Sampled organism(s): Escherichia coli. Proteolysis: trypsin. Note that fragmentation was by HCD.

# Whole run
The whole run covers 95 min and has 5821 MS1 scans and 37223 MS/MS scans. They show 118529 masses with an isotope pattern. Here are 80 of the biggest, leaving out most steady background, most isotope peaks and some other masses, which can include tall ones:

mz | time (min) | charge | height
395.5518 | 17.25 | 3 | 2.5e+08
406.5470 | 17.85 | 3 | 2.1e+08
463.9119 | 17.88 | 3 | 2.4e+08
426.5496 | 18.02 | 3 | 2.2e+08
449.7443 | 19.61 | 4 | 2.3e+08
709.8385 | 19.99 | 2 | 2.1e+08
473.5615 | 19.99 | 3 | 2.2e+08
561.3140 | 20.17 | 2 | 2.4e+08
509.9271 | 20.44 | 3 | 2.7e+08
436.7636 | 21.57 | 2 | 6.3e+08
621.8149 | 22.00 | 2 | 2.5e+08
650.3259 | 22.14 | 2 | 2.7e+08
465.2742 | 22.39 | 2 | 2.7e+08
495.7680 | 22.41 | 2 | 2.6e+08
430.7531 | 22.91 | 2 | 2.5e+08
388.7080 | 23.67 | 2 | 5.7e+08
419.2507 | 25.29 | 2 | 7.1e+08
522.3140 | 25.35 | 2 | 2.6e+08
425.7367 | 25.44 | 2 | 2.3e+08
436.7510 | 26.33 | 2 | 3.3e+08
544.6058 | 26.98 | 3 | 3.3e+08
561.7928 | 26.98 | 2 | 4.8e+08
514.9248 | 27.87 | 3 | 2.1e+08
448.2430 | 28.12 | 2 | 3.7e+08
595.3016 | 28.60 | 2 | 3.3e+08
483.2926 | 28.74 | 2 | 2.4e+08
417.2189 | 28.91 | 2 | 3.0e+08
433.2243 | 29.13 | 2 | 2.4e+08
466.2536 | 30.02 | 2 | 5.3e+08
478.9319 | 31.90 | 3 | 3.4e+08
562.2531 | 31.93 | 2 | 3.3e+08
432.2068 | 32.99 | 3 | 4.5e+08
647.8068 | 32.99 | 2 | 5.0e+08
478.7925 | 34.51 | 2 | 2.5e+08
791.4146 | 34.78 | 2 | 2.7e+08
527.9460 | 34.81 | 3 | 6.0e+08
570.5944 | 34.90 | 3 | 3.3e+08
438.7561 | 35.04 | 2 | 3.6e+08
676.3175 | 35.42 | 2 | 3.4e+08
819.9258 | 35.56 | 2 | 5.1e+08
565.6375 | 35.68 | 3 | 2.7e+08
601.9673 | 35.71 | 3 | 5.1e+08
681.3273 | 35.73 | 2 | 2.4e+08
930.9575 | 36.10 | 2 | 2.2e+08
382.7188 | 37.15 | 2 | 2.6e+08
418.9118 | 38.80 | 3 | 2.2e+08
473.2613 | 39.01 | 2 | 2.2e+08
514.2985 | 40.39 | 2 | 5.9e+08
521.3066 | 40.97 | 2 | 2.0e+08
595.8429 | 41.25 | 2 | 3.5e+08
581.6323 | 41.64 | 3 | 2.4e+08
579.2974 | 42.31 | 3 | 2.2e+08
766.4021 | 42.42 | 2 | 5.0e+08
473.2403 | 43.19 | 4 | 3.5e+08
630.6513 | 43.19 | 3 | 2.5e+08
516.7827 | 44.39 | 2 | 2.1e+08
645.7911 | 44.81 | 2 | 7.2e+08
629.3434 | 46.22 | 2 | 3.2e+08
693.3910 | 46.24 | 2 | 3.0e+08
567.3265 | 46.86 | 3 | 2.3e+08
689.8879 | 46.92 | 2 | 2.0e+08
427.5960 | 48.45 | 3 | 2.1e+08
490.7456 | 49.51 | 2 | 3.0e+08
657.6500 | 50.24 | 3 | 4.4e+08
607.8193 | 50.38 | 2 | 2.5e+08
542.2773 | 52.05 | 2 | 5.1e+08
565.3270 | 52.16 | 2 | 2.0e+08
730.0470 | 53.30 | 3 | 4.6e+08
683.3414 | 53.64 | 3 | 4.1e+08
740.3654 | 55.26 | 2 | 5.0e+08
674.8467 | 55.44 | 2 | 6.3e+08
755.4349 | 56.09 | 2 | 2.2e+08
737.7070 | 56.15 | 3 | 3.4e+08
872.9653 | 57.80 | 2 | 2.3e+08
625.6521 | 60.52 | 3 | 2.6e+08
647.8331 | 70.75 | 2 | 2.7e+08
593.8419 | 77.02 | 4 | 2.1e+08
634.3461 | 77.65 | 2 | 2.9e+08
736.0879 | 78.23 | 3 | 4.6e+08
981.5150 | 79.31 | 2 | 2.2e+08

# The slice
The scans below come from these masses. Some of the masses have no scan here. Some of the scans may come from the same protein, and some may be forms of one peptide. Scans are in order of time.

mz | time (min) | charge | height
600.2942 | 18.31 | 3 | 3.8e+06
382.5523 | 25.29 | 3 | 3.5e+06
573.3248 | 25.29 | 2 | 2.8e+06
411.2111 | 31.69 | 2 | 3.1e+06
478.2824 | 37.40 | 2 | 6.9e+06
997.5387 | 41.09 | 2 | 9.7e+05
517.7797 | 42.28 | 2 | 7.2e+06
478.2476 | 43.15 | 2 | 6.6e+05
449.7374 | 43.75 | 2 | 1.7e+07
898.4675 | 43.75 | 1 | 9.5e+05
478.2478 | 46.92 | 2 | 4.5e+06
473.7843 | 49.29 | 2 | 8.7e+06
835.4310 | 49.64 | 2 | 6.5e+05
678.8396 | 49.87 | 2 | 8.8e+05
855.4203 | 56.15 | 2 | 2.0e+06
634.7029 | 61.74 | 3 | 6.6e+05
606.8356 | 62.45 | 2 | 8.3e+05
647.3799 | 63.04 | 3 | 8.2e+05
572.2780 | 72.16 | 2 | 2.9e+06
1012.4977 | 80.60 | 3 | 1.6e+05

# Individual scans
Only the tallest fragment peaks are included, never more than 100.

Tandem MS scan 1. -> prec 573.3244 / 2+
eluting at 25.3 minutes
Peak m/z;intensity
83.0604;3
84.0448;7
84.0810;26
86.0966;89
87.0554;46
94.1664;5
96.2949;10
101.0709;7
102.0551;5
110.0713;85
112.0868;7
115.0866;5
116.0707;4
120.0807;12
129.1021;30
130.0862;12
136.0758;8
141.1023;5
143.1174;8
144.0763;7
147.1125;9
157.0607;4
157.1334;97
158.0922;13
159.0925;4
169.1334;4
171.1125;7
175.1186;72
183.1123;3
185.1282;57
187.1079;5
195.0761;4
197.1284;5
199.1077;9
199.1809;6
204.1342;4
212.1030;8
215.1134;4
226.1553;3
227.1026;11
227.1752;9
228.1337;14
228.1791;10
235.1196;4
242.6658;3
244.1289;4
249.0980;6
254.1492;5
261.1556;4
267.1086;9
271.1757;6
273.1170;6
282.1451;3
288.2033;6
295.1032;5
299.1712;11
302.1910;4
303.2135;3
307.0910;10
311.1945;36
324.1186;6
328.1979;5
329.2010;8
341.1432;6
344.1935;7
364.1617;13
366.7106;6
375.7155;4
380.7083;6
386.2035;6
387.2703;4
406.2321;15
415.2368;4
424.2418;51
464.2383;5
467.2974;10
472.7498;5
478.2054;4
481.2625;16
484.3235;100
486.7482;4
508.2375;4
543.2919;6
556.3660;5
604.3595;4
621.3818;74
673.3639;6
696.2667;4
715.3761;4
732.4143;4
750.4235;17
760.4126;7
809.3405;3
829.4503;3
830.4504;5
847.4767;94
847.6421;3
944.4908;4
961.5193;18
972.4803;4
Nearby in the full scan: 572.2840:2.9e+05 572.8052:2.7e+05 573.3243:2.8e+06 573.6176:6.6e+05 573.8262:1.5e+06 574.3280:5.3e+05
Peak annotations: 84.0448 [imm E-H2O] | 86.0966 [imm L/I] | 87.0554 [imm N] | 102.0551 [imm E] | 110.0713 [imm H] | 112.0868 [imm R-NH3] | 157.1334 [a2] | 158.0922 [y1-NH3] | 169.1334 [internal PV-CO] | 175.1186 [y1] | 185.1282 [b2] | 197.1284 [internal PV] | 199.1077 [internal PE-CO] | 212.1030 [internal NP] | 227.1026 [internal PE] | 228.1337 [internal LN] | 235.1196 [internal HP] | 249.0980 [internal EH-H2O] | 267.1086 [internal EH] | 271.1757 [a3] | 282.1451 [b3-NH3] | 288.2033 [y2] | 299.1712 [b3] | 311.1945 [y5++] | 341.1432 [internal NPE] | 364.1617 [internal PEH] | 366.7106 [y6-H2O++] | 375.7155 [y6++] | 387.2703 [y3] | 415.2368 [y7-H2O++] | 424.2418 [y7++] | 467.2974 [y4-NH3] | 472.7498 [y8-NH3++] | 478.2054 [internal NPEH] | 481.2625 [y8++] | 484.3235 [y4] | 508.2375 [b5-NH3] | 604.3595 [y5-NH3] | 621.3818 [y5] | 673.3639 [internal PEHPVI] | 732.4143 [y6-H2O] | 750.4235 [y6] | 830.4504 [y7-NH3] | 847.4767 [y7] | 944.4908 [y8-NH3] | 961.5193 [y8]
Peptide candidates:
1) ALNPEHPVIR, 0.99
Protein: Probable pyruvate-flavodoxin oxidoreductase (ydbK, P52647)

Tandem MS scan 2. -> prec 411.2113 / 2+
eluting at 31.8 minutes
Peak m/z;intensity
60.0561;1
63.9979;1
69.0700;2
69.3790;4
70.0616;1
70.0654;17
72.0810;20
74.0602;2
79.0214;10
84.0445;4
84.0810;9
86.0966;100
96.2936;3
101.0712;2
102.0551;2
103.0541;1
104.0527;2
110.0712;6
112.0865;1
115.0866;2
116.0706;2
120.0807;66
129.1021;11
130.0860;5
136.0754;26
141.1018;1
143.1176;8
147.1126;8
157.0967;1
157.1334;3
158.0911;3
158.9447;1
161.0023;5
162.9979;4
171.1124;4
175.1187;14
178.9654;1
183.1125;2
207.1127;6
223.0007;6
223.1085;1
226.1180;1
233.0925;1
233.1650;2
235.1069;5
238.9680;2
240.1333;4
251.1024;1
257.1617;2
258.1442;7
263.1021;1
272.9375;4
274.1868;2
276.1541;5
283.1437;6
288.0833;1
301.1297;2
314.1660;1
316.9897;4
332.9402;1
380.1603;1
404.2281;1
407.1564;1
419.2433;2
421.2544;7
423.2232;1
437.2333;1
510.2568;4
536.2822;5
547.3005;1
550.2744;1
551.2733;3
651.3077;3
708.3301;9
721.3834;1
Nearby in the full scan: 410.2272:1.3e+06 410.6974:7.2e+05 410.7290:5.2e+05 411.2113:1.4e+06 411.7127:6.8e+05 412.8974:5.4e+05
Peak annotations: 72.0810 [imm V] | 86.0966 [imm L/I] | 112.0865 [imm R-NH3] | 120.0807 [imm F] | 143.1176 [a2] | 158.0911 [y1-NH3] | 171.1124 [b2] | 175.1187 [y1] | 235.1069 [internal DF-CO] | 257.1617 [y2-NH3] | 258.1442 [a3] | 263.1021 [internal DF] | 274.1868 [y2] | 288.0833 [internal GDD] | 404.2281 [y3-NH3] | 421.2544 [y3] | 536.2822 [y4] | 651.3077 [y5] | 708.3301 [y6]
Peptide candidates:
1) LGDDFVR, 0.99
Protein: Arabinose 5-phosphate isomerase GutQ (gutQ, Q8X4S5)

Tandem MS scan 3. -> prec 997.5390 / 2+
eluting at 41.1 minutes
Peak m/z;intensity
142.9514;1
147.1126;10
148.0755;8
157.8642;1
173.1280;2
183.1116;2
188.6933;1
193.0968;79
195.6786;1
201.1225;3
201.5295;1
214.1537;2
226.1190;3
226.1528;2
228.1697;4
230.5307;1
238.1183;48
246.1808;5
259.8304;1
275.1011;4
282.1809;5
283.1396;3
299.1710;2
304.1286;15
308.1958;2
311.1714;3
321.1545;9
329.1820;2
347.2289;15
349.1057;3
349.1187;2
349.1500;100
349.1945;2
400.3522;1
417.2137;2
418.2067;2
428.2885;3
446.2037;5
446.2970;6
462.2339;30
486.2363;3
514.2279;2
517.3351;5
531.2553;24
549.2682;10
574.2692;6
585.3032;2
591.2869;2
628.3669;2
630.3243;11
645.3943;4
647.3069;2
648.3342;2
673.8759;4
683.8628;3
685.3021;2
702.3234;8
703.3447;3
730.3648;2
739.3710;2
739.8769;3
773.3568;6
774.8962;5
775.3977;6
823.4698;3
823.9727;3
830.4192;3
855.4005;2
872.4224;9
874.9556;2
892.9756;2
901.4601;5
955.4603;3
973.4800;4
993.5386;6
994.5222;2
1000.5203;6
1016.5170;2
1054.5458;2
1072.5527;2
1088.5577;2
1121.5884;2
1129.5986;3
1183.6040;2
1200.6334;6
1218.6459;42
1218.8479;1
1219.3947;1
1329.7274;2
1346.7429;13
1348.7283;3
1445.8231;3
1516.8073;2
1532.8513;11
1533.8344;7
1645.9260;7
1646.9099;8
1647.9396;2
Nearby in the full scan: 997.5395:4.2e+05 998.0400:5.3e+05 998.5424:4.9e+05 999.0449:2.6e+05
Peak annotations: 147.1126 [y1] | 173.1280 [internal IS-CO] | 183.1116 [internal IS-H2O] | 193.0968 [a1] | 201.1225 [internal IS] | 226.1190 [internal PQ] | 226.1528 [internal KP] | 228.1697 [y2-H2O] | 246.1808 [y2] | 283.1396 [internal PQG] | 299.1710 [internal QAV] | 311.1714 [internal QIS-H2O] | 321.1545 [a2] | 329.1820 [internal QIS] | 347.2289 [y3] | 349.1500 [b2] | 428.2885 [y4-H2O] | 446.2037 [internal PQGY] | 446.2970 [y4] | 462.2339 [b3] | 517.3351 [y5] | 531.2553 [b4-H2O] | 549.2682 [b4] | 628.3669 [y6-NH3] | 630.3243 [b5-H2O] | 645.3943 [y6] | 648.3342 [b5] | 673.8759 [y12++] | 702.3234 [internal PQGYQQ] | 730.3648 [b12-H2O++] | 739.3710 [b12++] | 739.8769 [b12++ M+1] | 774.8962 [b13++] | 775.3977 [b13++ M+1] | 823.4698 [y15++] | 823.9727 [y15++ M+1] | 874.9556 [b15++] | 993.5386 [y9] | 1121.5884 [y10] | 1200.6334 [y11-H2O] | 1218.6459 [y11] | 1329.7274 [y12-NH3] | 1346.7429 [y12] | 1445.8231 [y13] | 1532.8513 [y14] | 1645.9260 [y15]
Peptide candidates:
1) [Carbamidomethyl]-YQISVKPQGYQQAVTVK, 0.75
Protein: Outer membrane protein assembly factor BamC (bamC, P0A903), if the peptide is right

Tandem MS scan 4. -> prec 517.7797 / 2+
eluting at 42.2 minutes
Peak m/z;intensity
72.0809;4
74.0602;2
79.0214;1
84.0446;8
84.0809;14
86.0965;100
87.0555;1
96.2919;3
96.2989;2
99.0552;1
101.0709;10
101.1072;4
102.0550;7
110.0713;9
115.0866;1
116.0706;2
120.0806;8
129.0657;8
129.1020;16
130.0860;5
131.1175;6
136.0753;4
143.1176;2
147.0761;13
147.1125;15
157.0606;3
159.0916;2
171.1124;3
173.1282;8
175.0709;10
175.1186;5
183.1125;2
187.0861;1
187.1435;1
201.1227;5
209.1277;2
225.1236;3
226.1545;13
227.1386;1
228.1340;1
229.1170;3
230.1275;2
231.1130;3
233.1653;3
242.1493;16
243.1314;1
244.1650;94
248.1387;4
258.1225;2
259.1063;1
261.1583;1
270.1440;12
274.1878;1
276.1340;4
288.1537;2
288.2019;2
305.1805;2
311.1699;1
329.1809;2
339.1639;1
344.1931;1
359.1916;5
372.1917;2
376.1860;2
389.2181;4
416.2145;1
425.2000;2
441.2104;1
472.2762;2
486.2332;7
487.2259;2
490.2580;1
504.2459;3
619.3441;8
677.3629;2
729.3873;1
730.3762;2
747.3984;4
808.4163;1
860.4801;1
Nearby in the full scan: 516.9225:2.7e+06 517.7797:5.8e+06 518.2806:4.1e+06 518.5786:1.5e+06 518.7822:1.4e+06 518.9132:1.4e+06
Peak annotations: 84.0446 [imm Q-NH3] | 84.0809 [imm K-NH3] | 86.0965 [imm L/I] | 101.0709 [imm Q] | 101.1072 [imm K] | 120.0806 [imm F] | 129.1020 [y1-H2O] | 130.0860 [y1-NH3] | 147.0761 [a2] | 147.1125 [y1] | 157.0606 [b2-H2O] | 173.1282 [internal SL-CO] | 175.0709 [b2] | 183.1125 [internal SL-H2O] | 201.1227 [internal SL] | 226.1545 [y2-H2O] | 227.1386 [y2-NH3] | 229.1170 [internal ID] | 233.1653 [internal FI-CO] | 242.1493 [internal LQ] | 244.1650 [y2] | 248.1387 [internal QF-CO] | 261.1583 [internal FI] | 270.1440 [b3-H2O] | 276.1340 [internal QF] | 288.1537 [b3] | 311.1699 [internal SLQ-H2O] | 329.1809 [internal SLQ] | 359.1916 [y3] | 376.1860 [internal FID] | 389.2181 [internal LQF] | 416.2145 [b4] | 472.2762 [y4] | 504.2459 [internal QFID] | 619.3441 [y5] | 729.3873 [y6-H2O] | 730.3762 [y6-NH3] | 747.3984 [y6] | 860.4801 [y7]
Peptide candidates:
1) SSLQFIDPK, 0.99
Protein: Outer membrane protein assembly factor BamC (bamC, P0A903)

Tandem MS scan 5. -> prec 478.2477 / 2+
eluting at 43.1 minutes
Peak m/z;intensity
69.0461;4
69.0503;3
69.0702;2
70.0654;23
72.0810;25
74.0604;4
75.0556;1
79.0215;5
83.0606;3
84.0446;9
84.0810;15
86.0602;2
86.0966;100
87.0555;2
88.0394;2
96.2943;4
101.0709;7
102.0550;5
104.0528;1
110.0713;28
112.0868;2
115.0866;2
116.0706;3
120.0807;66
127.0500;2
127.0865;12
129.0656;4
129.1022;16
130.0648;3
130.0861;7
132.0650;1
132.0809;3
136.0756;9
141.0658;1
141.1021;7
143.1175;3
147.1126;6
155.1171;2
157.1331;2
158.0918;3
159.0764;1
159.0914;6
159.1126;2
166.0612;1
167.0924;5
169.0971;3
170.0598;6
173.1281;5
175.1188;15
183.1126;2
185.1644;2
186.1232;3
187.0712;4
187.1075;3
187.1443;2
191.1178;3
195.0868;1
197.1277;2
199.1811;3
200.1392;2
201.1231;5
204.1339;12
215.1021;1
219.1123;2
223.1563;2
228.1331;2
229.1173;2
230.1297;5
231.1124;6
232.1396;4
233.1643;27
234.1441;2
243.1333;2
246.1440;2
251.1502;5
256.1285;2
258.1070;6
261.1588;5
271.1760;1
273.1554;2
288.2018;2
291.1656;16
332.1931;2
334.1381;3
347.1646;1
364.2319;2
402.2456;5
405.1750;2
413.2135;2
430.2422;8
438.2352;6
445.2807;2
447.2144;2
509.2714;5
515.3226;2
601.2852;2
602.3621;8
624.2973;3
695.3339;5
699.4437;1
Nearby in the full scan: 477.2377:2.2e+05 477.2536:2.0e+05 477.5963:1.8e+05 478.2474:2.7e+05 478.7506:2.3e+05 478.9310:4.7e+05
Peak annotations: nothing assigned
Peptide candidates: unknown

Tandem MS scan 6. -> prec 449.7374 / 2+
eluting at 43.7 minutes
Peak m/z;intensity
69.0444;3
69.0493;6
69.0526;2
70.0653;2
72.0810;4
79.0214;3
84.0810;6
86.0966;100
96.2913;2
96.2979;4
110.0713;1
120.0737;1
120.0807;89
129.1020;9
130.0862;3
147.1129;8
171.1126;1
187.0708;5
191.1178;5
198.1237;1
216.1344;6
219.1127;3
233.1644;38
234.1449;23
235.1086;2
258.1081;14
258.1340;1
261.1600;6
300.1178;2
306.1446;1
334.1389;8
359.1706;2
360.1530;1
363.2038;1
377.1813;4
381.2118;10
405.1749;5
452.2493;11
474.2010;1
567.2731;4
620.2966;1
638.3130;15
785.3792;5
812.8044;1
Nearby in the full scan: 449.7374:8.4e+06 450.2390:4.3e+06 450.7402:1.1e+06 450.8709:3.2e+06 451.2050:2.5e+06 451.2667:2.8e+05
Peak annotations: 84.0810 [imm K-NH3] | 86.0966 [imm L/I] | 120.0807 [imm F] | 129.1020 [y1-H2O] | 130.0862 [y1-NH3] | 147.1129 [y1] | 187.0708 [internal AD] | 191.1178 [internal FA-CO] | 216.1344 [y2-H2O] | 219.1127 [internal FA] | 233.1644 [a2] | 234.1449 [y2] | 235.1086 [internal FS] | 258.1081 [internal ADA] | 261.1600 [b2] | 306.1446 [internal AFS] | 334.1389 [internal FAD] | 363.2038 [y3-H2O] | 381.2118 [y3] | 405.1749 [internal FADA] | 452.2493 [y4] | 567.2731 [y5] | 620.2966 [y6-H2O] | 638.3130 [y6] | 785.3792 [y7]
Peptide candidates:
1) LFADAFSK, 0.99
Protein: Modulator of FtsH protease HflC (hflC, P0ABC5)

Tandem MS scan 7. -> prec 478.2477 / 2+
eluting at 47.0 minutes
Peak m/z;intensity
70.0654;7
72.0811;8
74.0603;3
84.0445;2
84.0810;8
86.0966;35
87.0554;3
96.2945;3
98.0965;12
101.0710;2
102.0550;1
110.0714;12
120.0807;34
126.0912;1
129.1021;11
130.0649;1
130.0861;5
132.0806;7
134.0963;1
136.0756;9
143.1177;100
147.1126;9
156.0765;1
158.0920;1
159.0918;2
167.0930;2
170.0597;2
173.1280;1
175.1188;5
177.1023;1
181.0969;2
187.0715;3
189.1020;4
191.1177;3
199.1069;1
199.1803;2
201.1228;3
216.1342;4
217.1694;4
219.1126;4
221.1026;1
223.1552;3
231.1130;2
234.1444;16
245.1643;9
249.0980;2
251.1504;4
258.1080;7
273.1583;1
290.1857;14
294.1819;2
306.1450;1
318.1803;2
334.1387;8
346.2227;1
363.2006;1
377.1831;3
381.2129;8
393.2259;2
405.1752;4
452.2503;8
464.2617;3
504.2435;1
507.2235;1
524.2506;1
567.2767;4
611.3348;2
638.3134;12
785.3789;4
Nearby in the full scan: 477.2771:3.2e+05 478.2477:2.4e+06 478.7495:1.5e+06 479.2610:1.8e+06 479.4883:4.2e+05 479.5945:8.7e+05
Relative to scan 6, the neutral mass is about 57.02 Da heavier. Recurring here: that scan's y1, y2, y3, y4, y5, y6 and y7. Shifted by that mass: that scan's b2 to 318.1803.
Peak annotations: 84.0810 [imm K-NH3] | 86.0966 [imm L/I] | 120.0807 [imm F] | 129.1021 [y1-H2O] | 130.0861 [y1-NH3] | 143.1177 [a1] | 147.1126 [y1] | 187.0715 [internal AD] | 191.1177 [internal FA-CO] | 216.1342 [y2-H2O] | 219.1126 [internal FA] | 234.1444 [y2] | 258.1080 [internal ADA] | 290.1857 [a2] | 306.1450 [internal AFS] | 318.1803 [b2] | 334.1387 [internal FAD] | 363.2006 [y3-H2O] | 381.2129 [y3] | 405.1752 [internal FADA] | 452.2503 [y4] | 504.2435 [b4] | 567.2767 [y5] | 638.3134 [y6] | 785.3789 [y7]
Peptide candidates:
1) [Carbamidomethyl]-LFADAFSK, 0.90
Protein: Modulator of FtsH protease HflC (hflC, P0ABC5)

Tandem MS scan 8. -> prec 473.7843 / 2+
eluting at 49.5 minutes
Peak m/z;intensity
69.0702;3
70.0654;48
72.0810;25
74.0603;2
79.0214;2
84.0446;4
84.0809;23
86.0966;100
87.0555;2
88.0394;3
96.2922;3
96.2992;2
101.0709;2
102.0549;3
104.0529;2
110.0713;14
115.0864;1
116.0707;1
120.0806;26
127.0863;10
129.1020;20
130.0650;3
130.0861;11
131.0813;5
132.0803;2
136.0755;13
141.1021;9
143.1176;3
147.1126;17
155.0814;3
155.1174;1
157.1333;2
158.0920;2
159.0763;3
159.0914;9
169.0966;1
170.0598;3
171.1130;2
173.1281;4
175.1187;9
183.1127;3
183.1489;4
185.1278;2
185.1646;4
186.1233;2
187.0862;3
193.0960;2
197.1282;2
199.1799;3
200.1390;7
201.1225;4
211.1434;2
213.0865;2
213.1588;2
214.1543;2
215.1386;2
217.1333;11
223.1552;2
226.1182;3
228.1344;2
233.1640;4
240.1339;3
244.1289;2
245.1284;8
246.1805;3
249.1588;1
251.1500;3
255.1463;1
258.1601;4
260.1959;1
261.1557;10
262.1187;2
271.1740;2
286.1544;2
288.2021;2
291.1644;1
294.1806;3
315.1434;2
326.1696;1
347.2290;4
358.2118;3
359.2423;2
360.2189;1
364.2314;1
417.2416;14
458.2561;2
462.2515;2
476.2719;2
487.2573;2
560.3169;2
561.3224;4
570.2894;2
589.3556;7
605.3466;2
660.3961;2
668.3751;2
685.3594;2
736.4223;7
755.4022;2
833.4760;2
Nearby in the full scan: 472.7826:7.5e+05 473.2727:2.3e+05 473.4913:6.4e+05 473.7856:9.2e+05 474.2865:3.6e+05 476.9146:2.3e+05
Peak annotations: 70.0654 [imm P] | 72.0810 [imm V] | 74.0603 [imm T] | 84.0446 [imm E-H2O] | 84.0809 [imm K-NH3] | 86.0966 [imm L/I] | 102.0549 [imm E] | 120.0806 [imm F] | 129.1020 [y1-H2O] | 130.0861 [y1-NH3] | 147.1126 [y1] | 173.1281 [internal TV-CO] | 183.1127 [internal TV-H2O] | 183.1489 [a2] | 201.1225 [internal TV] | 211.1434 [b2] | 217.1333 [internal PF-CO] | 245.1284 [internal PF] | 246.1805 [y2] | 347.2290 [y3] | 358.2118 [b3] | 417.2416 [y7++] | 458.2561 [y4-H2O] | 476.2719 [y4] | 487.2573 [internal PFIE] | 589.3556 [y5] | 736.4223 [y6] | 833.4760 [y7]
Peptide candidates:
1) IPFIETVK, 0.99
Protein: Modulator of FtsH protease HflC (hflC, P0ABC5)

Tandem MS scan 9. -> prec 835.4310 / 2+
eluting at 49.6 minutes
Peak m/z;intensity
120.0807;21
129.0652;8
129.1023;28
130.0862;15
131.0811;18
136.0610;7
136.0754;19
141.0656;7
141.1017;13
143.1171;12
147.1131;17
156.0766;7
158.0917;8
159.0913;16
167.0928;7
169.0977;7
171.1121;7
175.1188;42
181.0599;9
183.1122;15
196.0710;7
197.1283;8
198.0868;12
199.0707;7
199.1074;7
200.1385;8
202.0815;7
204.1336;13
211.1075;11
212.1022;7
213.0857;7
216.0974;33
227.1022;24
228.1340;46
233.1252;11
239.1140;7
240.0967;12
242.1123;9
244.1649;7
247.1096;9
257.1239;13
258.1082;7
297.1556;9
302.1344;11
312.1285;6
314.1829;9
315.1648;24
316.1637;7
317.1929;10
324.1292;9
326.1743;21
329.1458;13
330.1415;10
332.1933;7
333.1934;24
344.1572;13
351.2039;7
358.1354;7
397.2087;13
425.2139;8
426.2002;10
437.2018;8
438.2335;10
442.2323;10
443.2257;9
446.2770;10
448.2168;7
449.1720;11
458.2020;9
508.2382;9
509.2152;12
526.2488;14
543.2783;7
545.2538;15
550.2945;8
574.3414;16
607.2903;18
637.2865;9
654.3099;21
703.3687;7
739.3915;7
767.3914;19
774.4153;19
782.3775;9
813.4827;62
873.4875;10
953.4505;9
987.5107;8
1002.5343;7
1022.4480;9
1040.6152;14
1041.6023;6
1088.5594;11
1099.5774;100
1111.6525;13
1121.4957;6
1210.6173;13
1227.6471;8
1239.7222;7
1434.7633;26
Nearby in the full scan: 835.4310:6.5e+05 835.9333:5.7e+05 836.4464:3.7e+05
Peak annotations: 129.1023 [y1-H2O] | 130.0862 [y1-NH3] | 147.1131 [y1] | 159.0913 [imm W] | 200.1385 [a2] | 211.1075 [b2-NH3] | 228.1340 [b2] | 297.1556 [b3-H2O] | 312.1285 [internal NSQ-H2O] | 315.1648 [b3] | 316.1637 [y2-NH3] | 326.1743 [internal PEV] | 329.1458 [internal AEQ] | 330.1415 [internal NSQ] | 333.1934 [y2] | 344.1572 [internal SQQ] | 397.2087 [internal PEVA] | 425.2139 [b4-H2O] | 426.2002 [b4-NH3] | 442.2323 [internal AEQL] | 443.2257 [b4] | 446.2770 [y3] | 458.2020 [internal NSQQ] | 526.2488 [internal PEVAE] | 550.2945 [y9++] | 574.3414 [y4] | 654.3099 [internal PEVAEQ] | 703.3687 [y5] | 774.4153 [y6] | 873.4875 [y7] | 1002.5343 [y8] | 1099.5774 [y9] | 1210.6173 [y10-NH3] | 1227.6471 [y10]
Peptide candidates:
1) LNSQQPEVAEQLWK, 0.99
Protein: Probable pyruvate-flavodoxin oxidoreductase (ydbK, P52647)

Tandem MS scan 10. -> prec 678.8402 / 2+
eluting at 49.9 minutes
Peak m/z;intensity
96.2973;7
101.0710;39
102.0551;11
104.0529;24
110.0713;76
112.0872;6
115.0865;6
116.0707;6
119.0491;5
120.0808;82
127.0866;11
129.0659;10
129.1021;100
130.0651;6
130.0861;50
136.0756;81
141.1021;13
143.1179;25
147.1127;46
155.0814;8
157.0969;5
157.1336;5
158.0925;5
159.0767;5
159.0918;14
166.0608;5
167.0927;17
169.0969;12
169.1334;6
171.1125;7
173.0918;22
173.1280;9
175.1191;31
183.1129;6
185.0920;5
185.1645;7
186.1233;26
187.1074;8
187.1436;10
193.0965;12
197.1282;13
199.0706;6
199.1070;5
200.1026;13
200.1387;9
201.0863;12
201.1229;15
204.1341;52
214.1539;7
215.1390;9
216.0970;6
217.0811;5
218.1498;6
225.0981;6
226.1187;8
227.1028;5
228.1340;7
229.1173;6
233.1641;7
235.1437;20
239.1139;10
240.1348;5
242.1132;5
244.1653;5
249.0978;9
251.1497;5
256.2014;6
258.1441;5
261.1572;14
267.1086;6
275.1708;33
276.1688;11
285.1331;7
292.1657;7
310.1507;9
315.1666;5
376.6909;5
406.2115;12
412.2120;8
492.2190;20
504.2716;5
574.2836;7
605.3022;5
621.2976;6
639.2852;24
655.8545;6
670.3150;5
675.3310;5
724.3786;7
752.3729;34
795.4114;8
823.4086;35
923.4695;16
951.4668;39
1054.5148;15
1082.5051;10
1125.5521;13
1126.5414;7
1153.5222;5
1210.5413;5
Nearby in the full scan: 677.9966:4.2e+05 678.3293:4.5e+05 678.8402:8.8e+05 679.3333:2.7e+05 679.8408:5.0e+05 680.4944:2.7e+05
Peak annotations: 101.0710 [imm Q] | 104.0529 [imm M] | 112.0872 [imm R-NH3] | 120.0808 [imm F] | 129.0659 [internal AG] | 129.1021 [y1-H2O] | 130.0861 [y1-NH3] | 136.0756 [imm Y] | 147.1127 [y1] | 186.1233 [y2-H2O] | 187.1074 [y2-NH3] | 200.1026 [internal AQ] | 204.1341 [y2] | 233.1641 [internal FL-CO] | 258.1441 [y3-NH3] | 261.1572 [internal FL] | 275.1708 [y3] | 376.6909 [b5++] | 406.2115 [y4] | 412.2120 [b6++] | 492.2190 [b3] | 605.3022 [y6] | 639.2852 [b4] | 724.3786 [a5] | 752.3729 [b5] | 795.4114 [a6] | 823.4086 [b6] | 923.4695 [a7] | 951.4668 [b7] | 1054.5148 [a8] | 1082.5051 [b8]
Peptide candidates:
1) [Carbamidomethyl]-RYDFLAQMAGK, 0.65
2) RYD[Carbamidomethyl]FLAQMAGK, 0.05
Protein: Probable pyruvate-flavodoxin oxidoreductase (ydbK, P52647), if the peptide is right

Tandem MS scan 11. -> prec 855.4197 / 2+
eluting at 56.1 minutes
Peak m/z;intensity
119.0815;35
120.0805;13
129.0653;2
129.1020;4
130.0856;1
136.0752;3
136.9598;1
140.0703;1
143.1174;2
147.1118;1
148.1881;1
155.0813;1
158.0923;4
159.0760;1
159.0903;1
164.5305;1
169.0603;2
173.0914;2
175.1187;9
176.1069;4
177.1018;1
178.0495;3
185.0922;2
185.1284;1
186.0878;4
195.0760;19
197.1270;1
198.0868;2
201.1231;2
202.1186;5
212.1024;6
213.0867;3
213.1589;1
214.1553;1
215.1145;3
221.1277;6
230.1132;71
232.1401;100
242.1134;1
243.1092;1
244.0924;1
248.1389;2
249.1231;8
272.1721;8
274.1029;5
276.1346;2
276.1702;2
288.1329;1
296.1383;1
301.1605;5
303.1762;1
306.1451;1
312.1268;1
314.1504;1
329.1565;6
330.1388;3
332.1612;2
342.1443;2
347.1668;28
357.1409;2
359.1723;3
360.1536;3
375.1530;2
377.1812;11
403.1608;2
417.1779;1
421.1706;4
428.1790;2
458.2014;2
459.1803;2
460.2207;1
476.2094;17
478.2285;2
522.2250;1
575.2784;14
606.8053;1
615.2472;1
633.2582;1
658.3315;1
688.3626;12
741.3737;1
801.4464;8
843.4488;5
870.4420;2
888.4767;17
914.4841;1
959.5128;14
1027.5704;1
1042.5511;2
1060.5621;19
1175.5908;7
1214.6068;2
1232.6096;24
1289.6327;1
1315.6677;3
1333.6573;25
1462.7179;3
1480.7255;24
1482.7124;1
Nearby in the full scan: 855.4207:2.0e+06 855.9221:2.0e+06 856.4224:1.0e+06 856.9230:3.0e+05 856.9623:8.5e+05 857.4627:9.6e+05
Peak annotations: 120.0805 [imm F] | 155.0813 [internal TA-H2O] | 158.0923 [y1-NH3] | 159.0760 [internal TG] | 173.0914 [internal TA] | 175.1187 [y1] | 201.1231 [internal SL] | 202.1186 [a2] | 212.1024 [b2-H2O] | 213.0867 [b2-NH3] | 213.1589 [internal LV] | 215.1145 [y2-NH3] | 221.1277 [internal FT-CO] | 230.1132 [b2] | 232.1401 [y2] | 248.1389 [internal QF-CO] | 249.1231 [internal FT] | 274.1029 [internal TGD] | 276.1346 [internal QF] | 288.1329 [internal FTG-H2O] | 306.1451 [internal FTG] | 329.1565 [y3-H2O] | 330.1388 [y3-NH3] | 347.1668 [y3] | 359.1723 [b3-H2O] | 360.1536 [b3-NH3] | 375.1530 [internal TGDT] | 377.1812 [b3] | 421.1706 [internal FTGD] | 458.2014 [y4-H2O] | 459.1803 [y4-NH3] | 460.2207 [b4-H2O] | 476.2094 [y4] | 478.2285 [b4] | 575.2784 [y5] | 658.3315 [y13-H2O++] | 688.3626 [y6] | 801.4464 [y7] | 888.4767 [y8] | 959.5128 [y9] | 1042.5511 [y10-H2O] | 1060.5621 [y10] | 1175.5908 [y11] | 1214.6068 [y12-H2O] | 1232.6096 [y12] | 1333.6573 [y13] | 1462.7179 [y14-H2O] | 1480.7255 [y14]
Peptide candidates:
1) TQFTGDTASLLVEN[Deamidated]GR, 0.99
Protein: Outer membrane protein assembly factor BamC (bamC, P0A903)

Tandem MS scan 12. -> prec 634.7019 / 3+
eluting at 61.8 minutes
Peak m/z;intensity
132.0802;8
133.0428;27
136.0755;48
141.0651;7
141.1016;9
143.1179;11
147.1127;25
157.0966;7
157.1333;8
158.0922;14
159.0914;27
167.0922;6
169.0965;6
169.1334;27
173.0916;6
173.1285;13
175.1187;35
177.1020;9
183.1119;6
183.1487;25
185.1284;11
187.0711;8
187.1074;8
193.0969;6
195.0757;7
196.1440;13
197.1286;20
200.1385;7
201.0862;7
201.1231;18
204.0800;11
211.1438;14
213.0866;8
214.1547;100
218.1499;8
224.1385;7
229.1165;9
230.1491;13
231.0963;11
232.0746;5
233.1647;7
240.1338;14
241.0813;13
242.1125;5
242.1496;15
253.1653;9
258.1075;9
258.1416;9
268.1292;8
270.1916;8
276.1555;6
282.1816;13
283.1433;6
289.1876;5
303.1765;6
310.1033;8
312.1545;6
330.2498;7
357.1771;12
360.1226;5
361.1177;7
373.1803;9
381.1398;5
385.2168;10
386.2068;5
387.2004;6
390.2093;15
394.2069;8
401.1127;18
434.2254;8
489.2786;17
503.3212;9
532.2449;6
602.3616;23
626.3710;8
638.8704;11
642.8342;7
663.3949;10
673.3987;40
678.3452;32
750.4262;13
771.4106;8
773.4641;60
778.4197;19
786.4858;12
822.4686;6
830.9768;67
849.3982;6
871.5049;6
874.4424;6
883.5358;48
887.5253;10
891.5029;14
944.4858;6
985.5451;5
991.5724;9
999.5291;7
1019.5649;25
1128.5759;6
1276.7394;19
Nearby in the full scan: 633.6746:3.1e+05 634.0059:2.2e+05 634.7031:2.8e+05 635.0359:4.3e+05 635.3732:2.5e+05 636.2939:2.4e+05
Peak annotations: 141.1016 [internal PA-CO] | 157.1333 [internal LA-CO] | 158.0922 [y1-NH3] | 169.0965 [internal PA] | 175.1187 [y1] | 183.1487 [internal PL-CO] | 185.1284 [internal LA] | 187.1074 [internal VS] | 201.1231 [internal LD-CO] | 211.1438 [internal PL] | 214.1547 [a2] | 224.1385 [b2-H2O] | 229.1165 [internal LD] | 242.1496 [b2] | 270.1916 [internal IR] | 282.1816 [internal PLA] | 303.1765 [y3] | 357.1771 [b3] | 373.1803 [y4-NH3] | 385.2168 [internal DIR] | 390.2093 [y4] | 394.2069 [internal PPAQ] | 489.2786 [y5] | 602.3616 [y6] | 638.8704 [y13++] | 673.3987 [y7] | 773.4641 [y15++] | 786.4858 [y8] | 822.4686 [y16-NH3++] | 830.9768 [y16++] | 883.5358 [y9] | 887.5253 [y17++] | 891.5029 [b8] | 991.5724 [a9] | 1019.5649 [b9] | 1276.7394 [y13]
Peptide candidates:
1) [Carbamidomethyl]-ALDIRPPAQPLALVSGAR, 0.85
Protein: Outer membrane protein assembly factor BamC (bamC, P0A903)

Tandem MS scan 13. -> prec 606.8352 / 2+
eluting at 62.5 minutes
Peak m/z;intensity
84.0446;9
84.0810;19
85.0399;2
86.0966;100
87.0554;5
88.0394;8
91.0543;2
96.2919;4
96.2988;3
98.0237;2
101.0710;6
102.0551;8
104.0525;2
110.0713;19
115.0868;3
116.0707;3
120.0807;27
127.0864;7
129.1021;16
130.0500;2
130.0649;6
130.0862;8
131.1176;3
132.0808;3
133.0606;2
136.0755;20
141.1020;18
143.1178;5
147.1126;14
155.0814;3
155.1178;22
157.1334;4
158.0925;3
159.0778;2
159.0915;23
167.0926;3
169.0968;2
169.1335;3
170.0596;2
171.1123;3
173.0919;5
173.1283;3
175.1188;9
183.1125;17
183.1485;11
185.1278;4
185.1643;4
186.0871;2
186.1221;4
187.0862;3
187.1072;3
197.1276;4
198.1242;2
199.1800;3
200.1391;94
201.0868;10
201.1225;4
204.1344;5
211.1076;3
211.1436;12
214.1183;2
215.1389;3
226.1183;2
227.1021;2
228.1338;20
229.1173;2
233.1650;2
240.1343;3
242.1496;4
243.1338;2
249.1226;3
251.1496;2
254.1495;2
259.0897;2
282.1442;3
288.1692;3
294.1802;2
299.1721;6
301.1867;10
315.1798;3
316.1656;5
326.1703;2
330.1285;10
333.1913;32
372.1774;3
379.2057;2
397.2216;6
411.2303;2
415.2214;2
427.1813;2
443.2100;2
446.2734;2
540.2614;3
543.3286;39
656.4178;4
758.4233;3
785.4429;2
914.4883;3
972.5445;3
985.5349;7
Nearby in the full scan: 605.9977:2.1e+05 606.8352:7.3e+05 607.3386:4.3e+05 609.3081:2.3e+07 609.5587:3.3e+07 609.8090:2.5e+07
Peak annotations: 84.0446 [imm E-H2O] | 84.0810 [imm K-NH3] | 86.0966 [imm L/I] | 87.0554 [a1] | 102.0551 [imm E] | 129.1021 [y1-H2O] | 130.0862 [y1-NH3] | 147.1126 [y1] | 157.1334 [internal IA-CO] | 159.0915 [imm W] | 173.0919 [internal AE-CO] | 183.1485 [internal IP-CO] | 185.1278 [internal IA] | 200.1391 [a2] | 201.0868 [internal AE] | 211.1076 [b2-NH3] | 211.1436 [internal IP] | 215.1389 [internal EI-CO] | 228.1338 [b2] | 243.1338 [internal EI] | 259.0897 [internal EE] | 282.1442 [b3-NH3] | 299.1721 [b3] | 315.1798 [y2-H2O] | 316.1656 [y2-NH3] | 330.1285 [internal AEE] | 333.1913 [y2] | 372.1774 [internal EEI] | 397.2216 [internal PIW] | 443.2100 [internal IAEE] | 446.2734 [y3] | 543.3286 [y4] | 656.4178 [y5] | 785.4429 [y6] | 914.4883 [y7] | 985.5349 [y8]
Peptide candidates:
1) NIAEEIPIWK, 0.99
Protein: Probable pyruvate-flavodoxin oxidoreductase (ydbK, P52647)

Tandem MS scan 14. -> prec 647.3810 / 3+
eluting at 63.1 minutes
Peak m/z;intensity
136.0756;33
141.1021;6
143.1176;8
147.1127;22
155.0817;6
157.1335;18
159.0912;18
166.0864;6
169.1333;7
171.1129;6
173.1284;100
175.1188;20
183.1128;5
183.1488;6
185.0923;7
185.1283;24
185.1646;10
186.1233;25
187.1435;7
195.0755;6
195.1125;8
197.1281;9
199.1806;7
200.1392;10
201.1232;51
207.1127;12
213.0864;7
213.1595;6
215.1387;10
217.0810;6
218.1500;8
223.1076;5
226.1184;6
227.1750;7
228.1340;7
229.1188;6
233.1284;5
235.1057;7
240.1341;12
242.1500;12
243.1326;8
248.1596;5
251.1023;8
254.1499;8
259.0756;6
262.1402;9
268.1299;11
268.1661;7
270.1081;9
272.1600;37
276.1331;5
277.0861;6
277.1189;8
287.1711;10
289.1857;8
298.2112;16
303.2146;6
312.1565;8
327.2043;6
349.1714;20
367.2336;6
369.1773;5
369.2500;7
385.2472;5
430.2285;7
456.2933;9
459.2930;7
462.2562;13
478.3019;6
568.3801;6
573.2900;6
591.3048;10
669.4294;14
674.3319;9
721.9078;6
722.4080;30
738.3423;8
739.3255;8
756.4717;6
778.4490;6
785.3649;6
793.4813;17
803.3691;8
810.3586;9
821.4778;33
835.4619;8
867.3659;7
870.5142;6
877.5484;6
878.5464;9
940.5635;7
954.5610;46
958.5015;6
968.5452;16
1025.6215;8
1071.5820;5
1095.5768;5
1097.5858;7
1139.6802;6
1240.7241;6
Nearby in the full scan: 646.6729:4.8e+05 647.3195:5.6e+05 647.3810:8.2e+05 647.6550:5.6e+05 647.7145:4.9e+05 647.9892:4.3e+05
Peak annotations: 147.1127 [y1] | 173.1284 [a2] | 183.1128 [b2-H2O] | 200.1392 [y2-H2O] | 201.1232 [b2] | 218.1500 [y2] | 242.1500 [internal GLA] | 254.1499 [b3-H2O] | 268.1661 [internal PLG] | 272.1600 [b3] | 287.1711 [internal TGK] | 289.1857 [y3] | 298.2112 [internal IAL] | 327.2043 [internal KPT] | 367.2336 [b4-H2O] | 369.2500 [internal ALLA] | 385.2472 [b4] | 459.2930 [y5] | 669.4294 [y7] | 721.9078 [y15++] | 778.4490 [y16++] | 870.5142 [y18++] | 954.5610 [y10] | 1139.6802 [y12] | 1240.7241 [y13]
Peptide candidates:
1) SIALLAMTGKPTSPLGLAAK, 0.99
Protein: Arabinose 5-phosphate isomerase GutQ (gutQ, Q8X4S5)

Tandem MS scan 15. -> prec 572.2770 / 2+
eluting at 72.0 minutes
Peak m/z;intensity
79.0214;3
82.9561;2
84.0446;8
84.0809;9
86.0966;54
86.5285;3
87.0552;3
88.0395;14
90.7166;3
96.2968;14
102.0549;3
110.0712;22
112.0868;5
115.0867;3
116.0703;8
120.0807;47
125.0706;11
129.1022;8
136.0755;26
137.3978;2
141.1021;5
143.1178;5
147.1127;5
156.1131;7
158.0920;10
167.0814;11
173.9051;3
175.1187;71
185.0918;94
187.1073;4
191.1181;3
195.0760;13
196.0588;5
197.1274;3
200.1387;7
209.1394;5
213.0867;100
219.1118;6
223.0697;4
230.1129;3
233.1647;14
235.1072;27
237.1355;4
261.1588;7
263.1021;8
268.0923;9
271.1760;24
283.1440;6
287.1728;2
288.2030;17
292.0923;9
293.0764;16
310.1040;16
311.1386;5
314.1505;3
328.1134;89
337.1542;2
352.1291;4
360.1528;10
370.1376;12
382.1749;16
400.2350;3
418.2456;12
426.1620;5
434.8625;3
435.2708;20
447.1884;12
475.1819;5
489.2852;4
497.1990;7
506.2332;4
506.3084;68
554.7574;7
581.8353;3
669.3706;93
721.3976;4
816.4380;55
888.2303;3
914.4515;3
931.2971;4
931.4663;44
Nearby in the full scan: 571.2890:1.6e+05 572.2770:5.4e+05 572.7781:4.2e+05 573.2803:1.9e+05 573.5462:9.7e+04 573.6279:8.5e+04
Peak annotations: 86.0966 [imm L/I] | 88.0395 [a1] | 112.0868 [imm R-NH3] | 120.0807 [imm F] | 136.0755 [imm Y] | 158.0920 [y1-NH3] | 175.1187 [y1] | 185.0918 [a2] | 191.1181 [internal AF-CO] | 195.0760 [b2-H2O] | 213.0867 [b2] | 219.1118 [internal AF] | 233.1647 [internal FI-CO] | 235.1072 [internal YA] | 261.1588 [internal FI] | 263.1021 [internal DF] | 271.1760 [y2-NH3] | 283.1440 [internal FY-CO] | 288.2030 [y2] | 310.1040 [b3-H2O] | 311.1386 [internal FY] | 328.1134 [b3] | 360.1528 [internal PDF] | 382.1749 [internal FYA] | 418.2456 [y3-NH3] | 426.1620 [internal DFY] | 435.2708 [y3] | 447.1884 [a4] | 475.1819 [b4] | 489.2852 [y4-NH3] | 497.1990 [internal DFYA] | 506.3084 [y4] | 669.3706 [y5] | 816.4380 [y6] | 931.4663 [y7]
Peptide candidates:
1) DPDFYAFIR, 0.99
Protein: Modulator of FtsH protease HflC (hflC, P0ABC5)

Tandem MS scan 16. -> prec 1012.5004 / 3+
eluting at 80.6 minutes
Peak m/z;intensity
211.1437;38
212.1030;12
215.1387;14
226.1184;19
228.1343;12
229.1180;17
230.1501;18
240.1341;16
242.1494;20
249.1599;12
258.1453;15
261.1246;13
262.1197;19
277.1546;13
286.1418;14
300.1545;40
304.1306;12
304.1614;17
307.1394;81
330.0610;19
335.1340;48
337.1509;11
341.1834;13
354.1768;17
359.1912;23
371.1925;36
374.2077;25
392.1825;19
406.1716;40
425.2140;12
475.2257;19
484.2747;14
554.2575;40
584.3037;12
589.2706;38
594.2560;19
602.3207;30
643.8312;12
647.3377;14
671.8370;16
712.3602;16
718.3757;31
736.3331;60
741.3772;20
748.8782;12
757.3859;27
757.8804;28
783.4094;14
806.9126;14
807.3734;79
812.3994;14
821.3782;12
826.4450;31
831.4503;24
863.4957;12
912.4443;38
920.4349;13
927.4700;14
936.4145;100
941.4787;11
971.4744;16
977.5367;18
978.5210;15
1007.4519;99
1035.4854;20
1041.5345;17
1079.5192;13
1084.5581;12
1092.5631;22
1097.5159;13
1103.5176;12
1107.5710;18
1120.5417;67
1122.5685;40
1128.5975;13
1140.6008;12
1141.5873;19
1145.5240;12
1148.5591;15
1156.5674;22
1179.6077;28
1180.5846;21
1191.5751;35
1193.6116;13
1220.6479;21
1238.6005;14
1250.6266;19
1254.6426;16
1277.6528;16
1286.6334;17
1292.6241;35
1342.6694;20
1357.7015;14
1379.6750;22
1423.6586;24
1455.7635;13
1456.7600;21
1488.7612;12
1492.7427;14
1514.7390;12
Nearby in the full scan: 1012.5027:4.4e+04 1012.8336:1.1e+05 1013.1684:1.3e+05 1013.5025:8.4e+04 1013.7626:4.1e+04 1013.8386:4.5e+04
Peak annotations: 226.1184 [internal PGA] | 230.1501 [b2] | 304.1306 [internal MTA] | 304.1614 [y2] | 341.1834 [b3-H2O] | 354.1768 [internal PGAQ] | 359.1912 [b3] | 374.2077 [internal PLY] | 392.1825 [internal YLD] | 425.2140 [internal PGAQA] | 475.2257 [y4] | 554.2575 [internal PGAQAE] | 584.3037 [b6] | 589.2706 [y5] | 602.3207 [internal PLYLD] | 712.3602 [b7] | 736.3331 [y6] | 748.8782 [b14-NH3++] | 757.3859 [b14++] | 783.4094 [b8] | 806.9126 [b15++] | 807.3734 [y7] | 912.4443 [b9] | 936.4145 [y8] | 1007.4519 [y9] | 1041.5345 [b20-H2O++] | 1103.5176 [y10-NH3] | 1120.5417 [y10] | 1122.5685 [b11] | 1141.5873 [b22-H2O++] | 1191.5751 [y11] | 1292.6241 [y12] | 1423.6586 [y13]
Peptide candidates:
1) TKEPGAQAEPLYLDVMTALAEAFNNGER, 0.99
Protein: Probable pyruvate-flavodoxin oxidoreductase (ydbK, P52647)

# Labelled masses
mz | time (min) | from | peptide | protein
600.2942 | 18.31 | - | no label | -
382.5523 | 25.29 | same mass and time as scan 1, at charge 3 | ALNPEHPVIR | ydbK
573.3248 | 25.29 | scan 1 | ALNPEHPVIR | ydbK
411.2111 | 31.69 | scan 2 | LGDDFVR | gutQ
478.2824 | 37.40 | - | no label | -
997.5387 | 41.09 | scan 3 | [Carbamidomethyl]-YQISVKPQGYQQAVTVK (uncertain) | bamC, if the peptide is right
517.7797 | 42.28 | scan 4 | SSLQFIDPK | bamC
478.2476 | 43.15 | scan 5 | no label | -
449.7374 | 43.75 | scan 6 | LFADAFSK | hflC
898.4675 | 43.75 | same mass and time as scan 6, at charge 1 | LFADAFSK | hflC
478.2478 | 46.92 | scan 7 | [Carbamidomethyl]-LFADAFSK | hflC
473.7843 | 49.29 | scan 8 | IPFIETVK | hflC
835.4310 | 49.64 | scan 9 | LNSQQPEVAEQLWK | ydbK
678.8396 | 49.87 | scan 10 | [Carbamidomethyl]-RYDFLAQMAGK (uncertain) | ydbK, if the peptide is right
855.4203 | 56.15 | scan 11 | TQFTGDTASLLVEN[Deamidated]GR | bamC
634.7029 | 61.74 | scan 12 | [Carbamidomethyl]-ALDIRPPAQPLALVSGAR | bamC
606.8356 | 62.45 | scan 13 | NIAEEIPIWK | ydbK
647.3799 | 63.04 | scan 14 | SIALLAMTGKPTSPLGLAAK | gutQ
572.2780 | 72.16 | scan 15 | DPDFYAFIR | hflC
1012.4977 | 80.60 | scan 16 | TKEPGAQAEPLYLDVMTALAEAFNNGER | ydbK

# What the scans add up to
- Scans 1, 9, 13 and 16: 4 peptides of Probable pyruvate-flavodoxin oxidoreductase (ydbK, P52647). These scans cover residues 203-212, 326-353, 676-685 and 1135-1148 of its 1174 residues. Scan 10 may belong here too.
- Scans 2 and 14: 2 peptides of Arabinose 5-phosphate isomerase GutQ (gutQ, Q8X4S5). These scans cover residues 27-33 and 116-135 of its 321 residues.
- Scans 4, 11 and 12: 3 peptides of Outer membrane protein assembly factor BamC (bamC, P0A903). These scans cover residues 79-112 and 314-322 of its 344 residues. Scan 3 may belong here too.
- Scans 6, 7, 8 and 15: 3 peptides of Modulator of FtsH protease HflC (hflC, P0ABC5). These scans cover residues 56-63 and 282-298 of its 334 residues.